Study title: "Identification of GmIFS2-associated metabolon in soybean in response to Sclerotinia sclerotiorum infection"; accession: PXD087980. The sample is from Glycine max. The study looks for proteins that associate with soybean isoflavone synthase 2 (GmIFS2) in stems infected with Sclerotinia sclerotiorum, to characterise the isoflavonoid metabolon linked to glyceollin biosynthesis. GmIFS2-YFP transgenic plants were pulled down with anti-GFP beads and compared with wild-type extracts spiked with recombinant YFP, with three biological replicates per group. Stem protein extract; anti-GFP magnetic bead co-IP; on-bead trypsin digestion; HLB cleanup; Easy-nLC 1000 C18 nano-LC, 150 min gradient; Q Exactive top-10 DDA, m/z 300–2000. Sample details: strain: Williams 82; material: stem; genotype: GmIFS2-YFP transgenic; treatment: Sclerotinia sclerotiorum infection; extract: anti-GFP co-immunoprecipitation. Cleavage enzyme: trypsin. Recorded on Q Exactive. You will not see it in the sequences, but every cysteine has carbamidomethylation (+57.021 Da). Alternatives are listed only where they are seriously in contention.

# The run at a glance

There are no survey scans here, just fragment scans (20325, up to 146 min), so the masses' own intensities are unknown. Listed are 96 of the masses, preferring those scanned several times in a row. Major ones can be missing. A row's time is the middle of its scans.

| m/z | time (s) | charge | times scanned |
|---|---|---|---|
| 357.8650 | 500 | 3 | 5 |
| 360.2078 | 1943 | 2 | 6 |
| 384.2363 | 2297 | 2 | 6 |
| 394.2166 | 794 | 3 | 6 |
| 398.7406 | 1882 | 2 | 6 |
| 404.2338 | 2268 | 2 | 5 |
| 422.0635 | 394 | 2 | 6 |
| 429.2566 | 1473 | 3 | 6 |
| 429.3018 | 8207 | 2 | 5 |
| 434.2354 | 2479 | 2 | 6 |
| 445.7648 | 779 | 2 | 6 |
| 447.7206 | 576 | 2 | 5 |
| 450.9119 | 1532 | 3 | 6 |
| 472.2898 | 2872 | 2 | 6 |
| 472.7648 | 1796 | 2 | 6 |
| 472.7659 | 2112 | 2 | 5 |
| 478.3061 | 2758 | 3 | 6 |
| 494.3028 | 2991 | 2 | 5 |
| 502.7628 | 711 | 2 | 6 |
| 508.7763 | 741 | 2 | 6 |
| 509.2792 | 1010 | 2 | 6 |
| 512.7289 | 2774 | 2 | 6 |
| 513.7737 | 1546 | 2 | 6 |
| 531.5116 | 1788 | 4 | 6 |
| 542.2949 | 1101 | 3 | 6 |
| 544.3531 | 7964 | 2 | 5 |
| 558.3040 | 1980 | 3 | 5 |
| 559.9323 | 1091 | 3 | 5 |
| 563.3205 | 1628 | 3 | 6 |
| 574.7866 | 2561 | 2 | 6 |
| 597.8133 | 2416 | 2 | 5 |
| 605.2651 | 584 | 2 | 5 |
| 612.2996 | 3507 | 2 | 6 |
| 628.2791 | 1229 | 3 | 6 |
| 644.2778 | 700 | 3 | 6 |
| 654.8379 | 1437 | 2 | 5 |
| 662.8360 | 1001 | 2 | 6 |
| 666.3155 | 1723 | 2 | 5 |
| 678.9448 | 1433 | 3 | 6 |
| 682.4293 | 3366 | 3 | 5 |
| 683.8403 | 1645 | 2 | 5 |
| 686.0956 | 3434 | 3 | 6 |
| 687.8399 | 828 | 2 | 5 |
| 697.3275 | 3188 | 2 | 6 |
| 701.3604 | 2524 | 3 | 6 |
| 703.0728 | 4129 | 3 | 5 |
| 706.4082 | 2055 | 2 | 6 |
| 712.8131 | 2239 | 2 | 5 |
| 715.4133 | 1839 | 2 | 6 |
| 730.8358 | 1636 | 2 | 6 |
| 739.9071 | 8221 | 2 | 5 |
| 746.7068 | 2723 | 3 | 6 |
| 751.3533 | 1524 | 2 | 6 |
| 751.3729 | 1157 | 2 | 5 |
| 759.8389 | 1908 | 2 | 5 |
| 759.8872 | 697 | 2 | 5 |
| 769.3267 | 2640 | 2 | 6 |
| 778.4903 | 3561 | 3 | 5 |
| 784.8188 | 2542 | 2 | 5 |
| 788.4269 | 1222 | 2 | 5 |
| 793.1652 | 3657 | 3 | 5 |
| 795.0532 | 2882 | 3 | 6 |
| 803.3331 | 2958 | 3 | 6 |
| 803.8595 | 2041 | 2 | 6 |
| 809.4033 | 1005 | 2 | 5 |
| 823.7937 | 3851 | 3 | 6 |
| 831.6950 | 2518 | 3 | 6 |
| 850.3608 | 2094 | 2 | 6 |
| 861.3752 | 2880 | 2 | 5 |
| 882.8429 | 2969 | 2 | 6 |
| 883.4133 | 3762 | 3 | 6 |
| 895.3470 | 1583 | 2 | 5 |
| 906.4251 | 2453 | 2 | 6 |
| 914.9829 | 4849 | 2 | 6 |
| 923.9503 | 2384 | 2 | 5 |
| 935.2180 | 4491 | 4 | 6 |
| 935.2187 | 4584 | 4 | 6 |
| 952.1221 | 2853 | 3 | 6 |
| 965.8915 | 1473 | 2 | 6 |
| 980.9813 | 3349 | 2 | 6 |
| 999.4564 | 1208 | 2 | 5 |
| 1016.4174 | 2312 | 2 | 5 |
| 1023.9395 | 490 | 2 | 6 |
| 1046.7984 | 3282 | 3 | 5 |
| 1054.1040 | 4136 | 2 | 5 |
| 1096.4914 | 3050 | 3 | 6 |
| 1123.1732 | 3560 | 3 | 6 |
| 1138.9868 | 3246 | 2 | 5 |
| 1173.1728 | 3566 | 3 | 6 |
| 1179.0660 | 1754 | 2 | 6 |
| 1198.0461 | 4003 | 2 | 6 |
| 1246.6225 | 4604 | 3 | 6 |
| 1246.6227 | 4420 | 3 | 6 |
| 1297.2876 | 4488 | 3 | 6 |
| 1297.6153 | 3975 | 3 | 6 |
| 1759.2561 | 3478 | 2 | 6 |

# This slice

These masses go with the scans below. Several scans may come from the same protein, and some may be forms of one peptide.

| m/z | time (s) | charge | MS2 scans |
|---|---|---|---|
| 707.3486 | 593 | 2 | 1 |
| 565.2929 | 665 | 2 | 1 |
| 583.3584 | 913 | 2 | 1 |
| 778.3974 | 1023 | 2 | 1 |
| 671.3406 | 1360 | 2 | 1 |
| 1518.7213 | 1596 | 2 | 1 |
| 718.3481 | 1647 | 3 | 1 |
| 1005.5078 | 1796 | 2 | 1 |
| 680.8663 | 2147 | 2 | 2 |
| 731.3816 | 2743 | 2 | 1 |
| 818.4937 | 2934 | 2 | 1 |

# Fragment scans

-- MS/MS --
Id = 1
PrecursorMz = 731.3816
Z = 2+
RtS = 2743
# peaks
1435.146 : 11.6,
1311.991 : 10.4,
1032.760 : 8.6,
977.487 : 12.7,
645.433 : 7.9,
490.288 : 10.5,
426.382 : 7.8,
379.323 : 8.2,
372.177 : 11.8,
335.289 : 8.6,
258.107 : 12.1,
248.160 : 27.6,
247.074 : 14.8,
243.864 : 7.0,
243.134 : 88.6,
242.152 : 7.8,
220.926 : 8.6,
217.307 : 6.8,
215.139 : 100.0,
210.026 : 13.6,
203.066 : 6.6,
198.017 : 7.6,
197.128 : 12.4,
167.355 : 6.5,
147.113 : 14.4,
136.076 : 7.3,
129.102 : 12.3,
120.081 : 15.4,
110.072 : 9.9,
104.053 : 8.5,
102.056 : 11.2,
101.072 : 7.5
Peak annotations:
  101.072 Imm-Q
  102.056 Imm-E
  104.053 Imm-M
  129.102 y1-H2O
  147.113 y1
  215.139 a2
  242.152 int LQ
  243.134 b2
  247.074 int DM
  248.160 y2
  258.107 int QE
  372.177 b3
  490.288 y4
  977.487 y8
Interpretation: LEEIDMLQELTK
ID confidence: 0.99
Other candidates: -
Source protein: NADH dehydrogenase [ubiquinone] flavoprotein 1, mitochondrial (LOC100777389, I1JB64)

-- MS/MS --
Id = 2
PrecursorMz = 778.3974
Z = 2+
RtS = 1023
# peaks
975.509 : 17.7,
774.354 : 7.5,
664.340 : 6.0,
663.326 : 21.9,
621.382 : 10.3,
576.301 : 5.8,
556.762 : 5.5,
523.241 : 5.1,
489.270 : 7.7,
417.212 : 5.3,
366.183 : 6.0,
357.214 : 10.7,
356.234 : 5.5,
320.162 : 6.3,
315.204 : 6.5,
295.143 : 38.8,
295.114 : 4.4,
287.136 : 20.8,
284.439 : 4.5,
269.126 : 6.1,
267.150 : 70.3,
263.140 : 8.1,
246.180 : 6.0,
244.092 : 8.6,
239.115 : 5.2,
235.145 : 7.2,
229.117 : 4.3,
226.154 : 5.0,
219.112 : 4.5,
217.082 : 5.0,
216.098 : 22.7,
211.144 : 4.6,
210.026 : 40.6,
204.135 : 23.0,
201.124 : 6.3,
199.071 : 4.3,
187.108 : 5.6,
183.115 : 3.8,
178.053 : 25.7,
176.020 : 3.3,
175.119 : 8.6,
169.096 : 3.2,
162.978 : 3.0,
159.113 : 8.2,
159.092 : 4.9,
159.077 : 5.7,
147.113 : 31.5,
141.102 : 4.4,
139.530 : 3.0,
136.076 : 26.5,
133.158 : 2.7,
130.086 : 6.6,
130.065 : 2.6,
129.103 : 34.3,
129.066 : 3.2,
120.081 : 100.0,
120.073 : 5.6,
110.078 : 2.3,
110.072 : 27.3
Peak annotations:
  120.081 Imm-F
  129.103 y1-H2O
  130.086 y1-NH3
  147.113 y1
  159.077 int AS
  216.098 int SQ
  219.112 int FA
  244.092 int DQ
  246.180 y2
  267.150 a2
  269.126 int ASQ-H2O
  287.136 int ASQ
  295.143 b2
  357.214 y3-NH3
  366.183 b3
  489.270 y4
  576.301 y5
  663.326 y6
  774.354 y7-NH3
  975.509 y9
Interpretation: FFASQALQSSDQVK
ID confidence: 0.99
Other candidates: -
Source protein: Protein phosphatase 2A structural subunit (LOC100799440, I1KIV5)

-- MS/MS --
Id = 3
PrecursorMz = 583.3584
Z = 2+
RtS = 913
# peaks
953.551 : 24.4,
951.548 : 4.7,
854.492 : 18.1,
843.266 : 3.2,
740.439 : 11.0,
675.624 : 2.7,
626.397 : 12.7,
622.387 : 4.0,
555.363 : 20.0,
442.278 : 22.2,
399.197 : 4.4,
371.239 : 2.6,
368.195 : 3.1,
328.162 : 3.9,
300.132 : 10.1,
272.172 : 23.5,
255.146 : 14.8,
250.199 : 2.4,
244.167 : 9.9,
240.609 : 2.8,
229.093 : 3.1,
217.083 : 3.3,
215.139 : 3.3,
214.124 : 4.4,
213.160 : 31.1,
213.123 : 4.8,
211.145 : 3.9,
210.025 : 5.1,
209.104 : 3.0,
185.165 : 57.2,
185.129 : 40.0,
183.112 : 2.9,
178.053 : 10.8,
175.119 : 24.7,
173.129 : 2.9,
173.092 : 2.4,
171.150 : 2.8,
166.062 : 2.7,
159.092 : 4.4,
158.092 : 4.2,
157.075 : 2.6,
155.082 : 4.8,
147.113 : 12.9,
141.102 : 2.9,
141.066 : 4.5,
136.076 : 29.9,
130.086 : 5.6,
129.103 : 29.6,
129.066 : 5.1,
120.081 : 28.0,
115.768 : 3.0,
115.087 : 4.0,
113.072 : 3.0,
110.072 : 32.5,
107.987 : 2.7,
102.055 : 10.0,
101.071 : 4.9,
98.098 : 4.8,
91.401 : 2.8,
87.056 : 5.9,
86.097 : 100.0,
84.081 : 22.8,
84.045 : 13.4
Peak annotations:
  86.097 Imm-L/I
  87.056 Imm-N
  158.092 y1-NH3
  175.119 y1
  185.129 int AI
  185.165 a2
  213.160 b2
  229.093 int NN
  255.146 y2-NH3
  272.172 y2
  300.132 int NNA
  328.162 int VNN
  371.239 y3
  399.197 int VNNA
  442.278 y4
  555.363 y5
  626.397 y6
  740.439 y7
  854.492 y8
  953.551 y9
Interpretation: LVVNNAIAVPR
ID confidence: 0.99
Other candidates: -
Source protein: Fibronectin type III-like domain-containing protein (LOC100812823, K7LBP9)

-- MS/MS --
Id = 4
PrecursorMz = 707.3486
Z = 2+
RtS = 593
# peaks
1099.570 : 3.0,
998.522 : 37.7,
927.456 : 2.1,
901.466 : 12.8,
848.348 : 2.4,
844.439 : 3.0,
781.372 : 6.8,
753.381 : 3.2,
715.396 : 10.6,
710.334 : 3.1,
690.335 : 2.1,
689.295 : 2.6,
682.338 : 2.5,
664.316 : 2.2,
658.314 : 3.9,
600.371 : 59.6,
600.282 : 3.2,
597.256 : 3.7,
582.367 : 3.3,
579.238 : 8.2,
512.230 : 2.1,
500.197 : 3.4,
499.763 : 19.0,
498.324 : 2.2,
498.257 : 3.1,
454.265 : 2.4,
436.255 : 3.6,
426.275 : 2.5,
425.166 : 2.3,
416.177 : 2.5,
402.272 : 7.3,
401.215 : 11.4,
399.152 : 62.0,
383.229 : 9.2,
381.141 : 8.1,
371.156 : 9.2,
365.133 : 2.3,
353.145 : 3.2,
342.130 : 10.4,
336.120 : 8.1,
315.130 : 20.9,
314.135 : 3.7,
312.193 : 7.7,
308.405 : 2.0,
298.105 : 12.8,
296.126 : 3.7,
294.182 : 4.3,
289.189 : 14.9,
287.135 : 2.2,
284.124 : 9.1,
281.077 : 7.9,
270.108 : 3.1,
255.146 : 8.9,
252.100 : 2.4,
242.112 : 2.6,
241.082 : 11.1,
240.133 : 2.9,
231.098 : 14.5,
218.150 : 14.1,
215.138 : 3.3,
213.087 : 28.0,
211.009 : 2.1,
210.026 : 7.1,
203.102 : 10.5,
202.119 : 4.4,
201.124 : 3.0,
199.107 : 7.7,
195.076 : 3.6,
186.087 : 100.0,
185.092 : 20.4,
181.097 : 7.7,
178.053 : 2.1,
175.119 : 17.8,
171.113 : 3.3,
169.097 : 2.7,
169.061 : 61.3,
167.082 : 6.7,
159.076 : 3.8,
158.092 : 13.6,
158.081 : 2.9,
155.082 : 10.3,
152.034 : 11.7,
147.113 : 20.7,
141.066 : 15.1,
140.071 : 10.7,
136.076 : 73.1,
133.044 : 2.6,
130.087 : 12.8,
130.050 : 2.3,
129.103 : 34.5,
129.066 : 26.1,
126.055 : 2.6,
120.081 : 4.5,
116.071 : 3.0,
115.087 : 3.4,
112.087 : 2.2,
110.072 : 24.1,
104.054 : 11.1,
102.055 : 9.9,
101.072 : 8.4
Peak annotations:
  101.072 Imm-Q
  102.055 Imm-E
  129.103 y1-H2O
  130.087 y1-NH3
  147.113 y1
  155.082 int PG
  158.092 a2
  169.061 b2-NH3
  171.113 int TP-CO
  181.097 int TP-H2O
  185.092 int DP-CO
  186.087 b2
  199.107 int TP
  201.124 y2-NH3
  203.102 int ET-CO
  213.087 int DP
  215.138 int TL
  218.150 y2
  231.098 int ET
  284.124 int PGE
  287.135 a3
  289.189 y3
  294.182 int PTL-H2O
  296.126 int DPT-H2O
  298.105 b3-NH3
  312.193 int PTL
  314.135 int DPT
  315.130 b3
  342.130 int EDP
  383.229 int PTLA
  399.152 b4-NH3
  402.272 y4
  416.177 b4
  454.265 int PTLAA
  499.763 y10++
  582.367 y6-H2O
  597.256 int PGEDPT
  600.371 y6
  715.396 y7
  844.439 y8
  901.466 y9
  998.522 y10
  1099.570 y11
Interpretation: GQETPGEDPTLAAK
ID confidence: 0.99
Other candidates: -
Source protein: Fibronectin type III-like domain-containing protein (LOC100812823, K7LBP9)

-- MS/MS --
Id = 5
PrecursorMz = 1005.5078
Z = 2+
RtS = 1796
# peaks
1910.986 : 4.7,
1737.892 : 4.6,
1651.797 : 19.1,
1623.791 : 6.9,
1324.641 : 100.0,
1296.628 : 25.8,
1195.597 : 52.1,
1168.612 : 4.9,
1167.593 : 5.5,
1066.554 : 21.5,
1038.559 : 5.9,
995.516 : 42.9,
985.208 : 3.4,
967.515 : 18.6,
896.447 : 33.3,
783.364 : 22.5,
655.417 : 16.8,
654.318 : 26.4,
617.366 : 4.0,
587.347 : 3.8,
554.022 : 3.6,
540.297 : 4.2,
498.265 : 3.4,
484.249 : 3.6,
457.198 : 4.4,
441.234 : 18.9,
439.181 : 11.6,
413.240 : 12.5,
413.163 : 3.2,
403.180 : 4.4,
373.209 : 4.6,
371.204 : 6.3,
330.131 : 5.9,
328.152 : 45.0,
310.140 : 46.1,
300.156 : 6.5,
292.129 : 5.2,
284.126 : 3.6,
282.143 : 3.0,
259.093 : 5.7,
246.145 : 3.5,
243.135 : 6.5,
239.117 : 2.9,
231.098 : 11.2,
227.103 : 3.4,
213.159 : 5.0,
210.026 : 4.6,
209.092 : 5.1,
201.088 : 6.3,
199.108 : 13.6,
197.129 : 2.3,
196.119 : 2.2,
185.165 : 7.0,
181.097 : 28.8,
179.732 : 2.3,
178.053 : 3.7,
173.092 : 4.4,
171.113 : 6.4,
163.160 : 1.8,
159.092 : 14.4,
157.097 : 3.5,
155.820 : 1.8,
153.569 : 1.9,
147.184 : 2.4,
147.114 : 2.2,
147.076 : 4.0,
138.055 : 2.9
Peak annotations:
  147.076 y2
  157.097 int VG
  171.113 int VA
  173.092 int AE-CO
  181.097 int PT-H2O
  185.165 int IV-CO
  199.108 int PT
  201.088 int AE
  209.092 int EP-H2O
  213.159 int IV
  227.103 int EP
  231.098 int TE
  243.135 int EI
  246.145 y3
  259.093 int EE
  282.143 int VAE-H2O
  284.126 int PAD
  300.156 int VAE
  310.140 int EPT-H2O
  328.152 int EPT
  330.131 int AEE
  371.204 b3
  413.240 int EIVA
  441.234 int PTEI
  498.265 b9++
  654.318 b6
  783.364 b7
  896.447 b8
  995.516 b9
  1038.559 a10
  1066.554 b10
  1195.597 b11
  1324.641 b12
  1623.791 a15
  1651.797 b15
Interpretation: VDRPADEIVAEEPTEIVGA
ID confidence: 0.99
Other candidates: -
Source protein: Small ribosomal subunit protein eS1 (LOC100813273, C6TI64)

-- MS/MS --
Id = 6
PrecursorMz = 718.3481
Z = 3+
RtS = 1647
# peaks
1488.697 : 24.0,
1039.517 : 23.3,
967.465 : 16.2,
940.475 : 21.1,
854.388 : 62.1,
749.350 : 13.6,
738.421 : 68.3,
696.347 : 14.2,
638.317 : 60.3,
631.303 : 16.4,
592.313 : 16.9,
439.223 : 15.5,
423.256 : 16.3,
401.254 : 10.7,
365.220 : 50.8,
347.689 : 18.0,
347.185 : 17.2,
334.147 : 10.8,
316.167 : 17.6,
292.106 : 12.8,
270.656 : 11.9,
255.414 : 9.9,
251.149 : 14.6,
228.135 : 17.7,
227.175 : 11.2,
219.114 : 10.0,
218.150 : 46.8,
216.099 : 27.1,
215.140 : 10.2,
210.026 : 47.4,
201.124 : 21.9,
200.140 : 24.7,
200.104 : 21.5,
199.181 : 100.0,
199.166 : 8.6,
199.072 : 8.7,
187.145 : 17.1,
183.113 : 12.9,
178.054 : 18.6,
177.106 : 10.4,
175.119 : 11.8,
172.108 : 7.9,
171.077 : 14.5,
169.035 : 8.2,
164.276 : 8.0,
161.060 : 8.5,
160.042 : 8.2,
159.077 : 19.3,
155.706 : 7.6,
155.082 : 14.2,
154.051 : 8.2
Peak annotations:
  183.113 y3++
  200.140 y2-H2O
  201.124 y2-NH3
  216.099 b3
  218.150 y2
  365.220 y3
  638.317 y6
  749.350 y7-H2O
  854.388 y8
  967.465 y9
  1488.697 y14
Interpretation: SGAQAIHPGYGFLSESADFAK
ID confidence: 0.90
Other candidates: -
Source protein: Methylcrotonoyl-CoA carboxylase subunit alpha, mitochondrial (MCCA, Q42777)

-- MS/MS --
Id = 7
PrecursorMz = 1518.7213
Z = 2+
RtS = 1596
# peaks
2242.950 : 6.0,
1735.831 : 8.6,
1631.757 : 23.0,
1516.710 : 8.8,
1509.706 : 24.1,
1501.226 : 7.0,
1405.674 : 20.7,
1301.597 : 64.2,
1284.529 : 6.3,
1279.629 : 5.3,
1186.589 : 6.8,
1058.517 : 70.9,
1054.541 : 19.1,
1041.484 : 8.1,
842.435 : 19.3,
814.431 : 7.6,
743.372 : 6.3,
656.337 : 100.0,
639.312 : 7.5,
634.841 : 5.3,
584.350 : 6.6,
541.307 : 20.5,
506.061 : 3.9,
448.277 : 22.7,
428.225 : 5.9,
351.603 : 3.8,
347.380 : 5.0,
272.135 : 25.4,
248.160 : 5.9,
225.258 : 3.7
Peak annotations:
  248.160 y2
  272.135 b2
  428.225 b4
  448.277 y4
  541.307 b5
  639.312 b6-NH3
  656.337 b6
  743.372 b7
  842.435 b8
  1041.484 b10-NH3
  1054.541 y10
  1058.517 b10
  1186.589 b11
  1301.597 b12
  1405.674 y13
  1509.706 p-H2O++
  1516.710 b14
  1631.757 b15
  1735.831 y16
Interpretation: RDGVLDSVTDQDSKDSTYSMSSTLSLTK
ID confidence: 0.99
Other candidates: -

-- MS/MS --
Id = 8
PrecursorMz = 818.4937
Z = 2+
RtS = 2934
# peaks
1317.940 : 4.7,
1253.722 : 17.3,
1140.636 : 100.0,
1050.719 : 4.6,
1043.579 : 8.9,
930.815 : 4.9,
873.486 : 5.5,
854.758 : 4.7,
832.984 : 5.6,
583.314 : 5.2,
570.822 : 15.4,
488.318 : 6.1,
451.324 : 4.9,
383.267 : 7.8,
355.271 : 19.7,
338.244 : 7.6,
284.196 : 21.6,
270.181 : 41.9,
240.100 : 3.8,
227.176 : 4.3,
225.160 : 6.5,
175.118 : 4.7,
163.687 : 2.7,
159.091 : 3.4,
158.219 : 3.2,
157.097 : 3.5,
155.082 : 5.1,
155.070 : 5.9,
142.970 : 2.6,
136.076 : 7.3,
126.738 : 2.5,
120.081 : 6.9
Peak annotations:
  155.082 int PG
  157.097 b2
  175.118 y1
  227.176 int LL
  270.181 b3
  284.196 int GLL
  355.271 a4
  383.267 b4
  488.318 y4
  570.822 y10++
  873.486 y7
  1043.579 y9
  1140.636 y10
  1253.722 y11
Interpretation: VGLLLPGLQQELVTR
ID confidence: 0.99
Other candidates: -
Source protein: Fibronectin type III-like domain-containing protein (LOC100812823, K7LBP9)

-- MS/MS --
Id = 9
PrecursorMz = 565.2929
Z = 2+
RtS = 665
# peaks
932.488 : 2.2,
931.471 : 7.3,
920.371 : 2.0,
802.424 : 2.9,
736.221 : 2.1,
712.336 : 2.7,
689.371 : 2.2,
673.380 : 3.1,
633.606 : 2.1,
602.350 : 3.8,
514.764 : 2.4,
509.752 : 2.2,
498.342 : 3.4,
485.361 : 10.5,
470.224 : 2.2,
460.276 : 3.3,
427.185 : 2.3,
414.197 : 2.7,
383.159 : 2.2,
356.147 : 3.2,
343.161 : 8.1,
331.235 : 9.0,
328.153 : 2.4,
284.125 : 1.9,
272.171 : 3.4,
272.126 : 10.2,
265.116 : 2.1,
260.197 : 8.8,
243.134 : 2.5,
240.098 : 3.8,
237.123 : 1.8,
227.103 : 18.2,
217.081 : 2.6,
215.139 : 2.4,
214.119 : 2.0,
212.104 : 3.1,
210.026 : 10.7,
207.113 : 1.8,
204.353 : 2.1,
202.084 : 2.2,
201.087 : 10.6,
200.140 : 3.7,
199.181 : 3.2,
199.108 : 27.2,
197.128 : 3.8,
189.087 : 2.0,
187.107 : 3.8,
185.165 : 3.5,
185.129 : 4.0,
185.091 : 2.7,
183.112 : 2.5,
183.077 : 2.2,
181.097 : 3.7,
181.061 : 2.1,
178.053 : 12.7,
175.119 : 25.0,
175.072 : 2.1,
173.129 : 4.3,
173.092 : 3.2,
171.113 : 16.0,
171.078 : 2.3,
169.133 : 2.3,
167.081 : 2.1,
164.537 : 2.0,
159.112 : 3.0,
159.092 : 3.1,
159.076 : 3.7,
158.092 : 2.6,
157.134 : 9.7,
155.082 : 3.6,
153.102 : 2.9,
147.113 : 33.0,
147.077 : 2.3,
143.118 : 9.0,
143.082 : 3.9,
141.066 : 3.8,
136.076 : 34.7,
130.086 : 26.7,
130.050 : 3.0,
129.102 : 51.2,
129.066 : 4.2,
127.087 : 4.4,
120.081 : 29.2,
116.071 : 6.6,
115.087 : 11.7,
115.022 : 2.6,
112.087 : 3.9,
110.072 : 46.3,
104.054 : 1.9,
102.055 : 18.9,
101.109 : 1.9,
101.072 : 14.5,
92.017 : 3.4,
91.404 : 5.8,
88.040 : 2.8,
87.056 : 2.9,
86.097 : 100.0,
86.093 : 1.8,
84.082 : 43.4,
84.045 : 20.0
Peak annotations:
  84.045 Imm-E-H2O
  84.082 Imm-K-NH3
  86.097 Imm-L/I
  101.109 Imm-K
  102.055 Imm-E
  129.102 y1-H2O
  130.086 y1-NH3
  147.113 y1
  171.113 a2
  181.097 b2-H2O
  199.108 b2
  214.119 int AAA
  260.197 y2
  272.126 int EAA
  328.153 b3
  331.235 y3
  343.161 int EAAA
  356.147 int PEE
  427.185 int PEEA
  460.276 y4
  514.764 y10++
  602.350 y6
  673.380 y7
  802.424 y8
  931.471 y9
Interpretation: TPEEAAAEAIK
ID confidence: 0.99
Other candidates: -
Source protein: Fibronectin type III-like domain-containing protein (LOC100812823, K7LBP9)

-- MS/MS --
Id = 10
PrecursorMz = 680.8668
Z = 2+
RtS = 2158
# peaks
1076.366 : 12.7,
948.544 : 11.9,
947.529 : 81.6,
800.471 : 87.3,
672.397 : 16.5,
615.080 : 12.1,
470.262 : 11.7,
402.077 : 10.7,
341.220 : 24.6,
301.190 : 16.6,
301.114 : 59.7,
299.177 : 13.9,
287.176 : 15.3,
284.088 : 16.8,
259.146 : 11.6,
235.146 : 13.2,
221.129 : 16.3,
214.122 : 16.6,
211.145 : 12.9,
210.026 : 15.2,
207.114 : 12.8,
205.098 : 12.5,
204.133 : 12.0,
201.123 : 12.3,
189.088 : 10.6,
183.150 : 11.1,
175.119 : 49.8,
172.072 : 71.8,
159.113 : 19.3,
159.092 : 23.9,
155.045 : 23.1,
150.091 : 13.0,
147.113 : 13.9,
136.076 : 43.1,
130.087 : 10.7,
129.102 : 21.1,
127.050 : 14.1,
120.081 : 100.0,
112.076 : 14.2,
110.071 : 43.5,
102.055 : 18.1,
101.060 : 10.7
Peak annotations:
  102.055 Imm-E
  120.081 Imm-F
  155.045 b2-NH3
  172.072 b2
  175.119 y1
  205.098 int FG
  284.088 b3-NH3
  301.114 b3
  672.397 y6
  800.471 y8
  947.529 y9
Interpretation: GNELFGAAEIIAR
ID confidence: 0.99
Other candidates: -
Source protein: Fibronectin type III-like domain-containing protein (LOC100812823, K7LBP9)

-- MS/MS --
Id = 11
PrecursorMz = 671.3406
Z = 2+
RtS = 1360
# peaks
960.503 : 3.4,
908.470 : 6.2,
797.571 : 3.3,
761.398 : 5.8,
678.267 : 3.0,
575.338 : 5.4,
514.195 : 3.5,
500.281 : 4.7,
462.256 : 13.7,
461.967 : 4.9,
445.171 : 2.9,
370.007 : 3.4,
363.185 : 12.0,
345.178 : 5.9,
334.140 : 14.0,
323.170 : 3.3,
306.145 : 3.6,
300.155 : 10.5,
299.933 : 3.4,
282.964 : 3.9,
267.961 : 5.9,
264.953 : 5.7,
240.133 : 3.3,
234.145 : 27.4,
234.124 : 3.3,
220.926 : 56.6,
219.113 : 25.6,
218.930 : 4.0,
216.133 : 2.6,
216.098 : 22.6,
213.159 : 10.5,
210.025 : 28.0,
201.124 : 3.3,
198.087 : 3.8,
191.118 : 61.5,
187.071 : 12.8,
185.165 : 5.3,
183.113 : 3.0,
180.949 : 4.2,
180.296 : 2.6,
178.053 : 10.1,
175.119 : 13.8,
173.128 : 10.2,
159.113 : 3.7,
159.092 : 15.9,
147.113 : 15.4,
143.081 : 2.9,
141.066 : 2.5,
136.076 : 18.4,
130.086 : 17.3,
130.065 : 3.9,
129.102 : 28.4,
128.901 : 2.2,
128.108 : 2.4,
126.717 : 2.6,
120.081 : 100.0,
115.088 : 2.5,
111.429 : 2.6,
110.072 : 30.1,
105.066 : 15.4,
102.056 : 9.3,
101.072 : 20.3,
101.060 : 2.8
Peak annotations:
  101.072 Imm-Q
  102.056 Imm-E
  120.081 Imm-F
  129.102 y1-H2O
  130.086 y1-NH3
  147.113 y1
  185.165 int IV-CO
  187.071 int GE
  191.118 a2
  198.087 int SQ-H2O
  213.159 int IV
  216.098 int SQ
  216.133 y2-H2O
  219.113 b2
  234.145 y2
  300.155 int GEI
  306.145 b3
  334.140 int FGE
  345.178 y3-H2O
  363.185 y3
  462.256 y4
  575.338 y5
  761.398 y7
  908.470 y8
Interpretation: AFSQFGEIVESK
ID confidence: 0.99
Other candidates: -
Source protein: RRM domain-containing protein (LOC100777821, A0A0R4J3E9)

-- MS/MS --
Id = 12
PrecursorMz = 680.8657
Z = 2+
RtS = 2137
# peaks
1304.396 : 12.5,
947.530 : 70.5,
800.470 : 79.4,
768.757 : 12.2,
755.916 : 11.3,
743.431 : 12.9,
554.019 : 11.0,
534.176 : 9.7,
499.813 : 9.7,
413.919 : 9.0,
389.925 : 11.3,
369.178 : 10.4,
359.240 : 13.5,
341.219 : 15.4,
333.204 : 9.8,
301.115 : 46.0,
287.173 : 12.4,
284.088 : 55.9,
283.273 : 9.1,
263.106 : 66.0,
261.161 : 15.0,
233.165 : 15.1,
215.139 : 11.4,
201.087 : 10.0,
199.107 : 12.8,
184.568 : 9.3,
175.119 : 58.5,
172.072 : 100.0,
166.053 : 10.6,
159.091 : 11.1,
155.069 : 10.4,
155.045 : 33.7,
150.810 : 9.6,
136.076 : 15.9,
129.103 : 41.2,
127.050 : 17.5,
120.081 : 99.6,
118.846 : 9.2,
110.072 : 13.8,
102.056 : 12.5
Same precursor as scan 10 and at about the same time. Shared peaks include scan 10's b2, b3, y1, y8 and y9.
Peak annotations:
  102.056 Imm-E
  120.081 Imm-F
  155.045 b2-NH3
  172.072 b2
  175.119 y1
  201.087 int AE
  233.165 int LF-CO
  261.161 int LF
  284.088 b3-NH3
  301.115 b3
  359.240 y3
  800.470 y8
  947.530 y9
Interpretation: GNELFGAAEIIAR
ID confidence: 0.99
Other candidates: -
Source protein: Fibronectin type III-like domain-containing protein (LOC100812823, K7LBP9)

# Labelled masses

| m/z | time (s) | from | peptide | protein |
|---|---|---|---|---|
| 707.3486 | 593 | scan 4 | GQETPGEDPTLAAK | Fibronectin type III-like domain-containing protein (K7LBP9) |
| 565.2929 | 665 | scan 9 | TPEEAAAEAIK | Fibronectin type III-like domain-containing protein (K7LBP9) |
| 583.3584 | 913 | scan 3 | LVVNNAIAVPR | Fibronectin type III-like domain-containing protein (K7LBP9) |
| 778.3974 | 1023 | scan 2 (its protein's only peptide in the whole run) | FFASQALQSSDQVK | Protein phosphatase 2A structural subunit (I1KIV5) (rests on one peptide) |
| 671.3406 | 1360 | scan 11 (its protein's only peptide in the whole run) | AFSQFGEIVESK | RRM domain-containing protein (A0A0R4J3E9) (rests on one peptide) |
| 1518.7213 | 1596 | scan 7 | RDGVLDSVTDQDSKDSTYSMSSTLSLTK | - |
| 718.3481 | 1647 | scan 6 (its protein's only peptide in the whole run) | SGAQAIHPGYGFLSESADFAK | MCCA (rests on one peptide) |
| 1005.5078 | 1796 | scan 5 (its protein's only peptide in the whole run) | VDRPADEIVAEEPTEIVGA | Small ribosomal subunit protein eS1 (C6TI64) (rests on one peptide) |
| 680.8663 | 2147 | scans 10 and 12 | GNELFGAAEIIAR | Fibronectin type III-like domain-containing protein (K7LBP9) |
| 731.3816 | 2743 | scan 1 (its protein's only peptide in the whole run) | LEEIDMLQELTK | NADH dehydrogenase [ubiquinone] flavoprotein 1, mitochondrial (I1JB64) (rests on one peptide) |
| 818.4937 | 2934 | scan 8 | VGLLLPGLQQELVTR | Fibronectin type III-like domain-containing protein (K7LBP9) |

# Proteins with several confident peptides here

- Scans 3, 4, 8, 9, 10 and 12: 5 peptides of Fibronectin type III-like domain-containing protein (LOC100812823, K7LBP9). These scans cover residues 76-86, 176-189, 313-323, 473-485 and 508-522 of its 774 residues.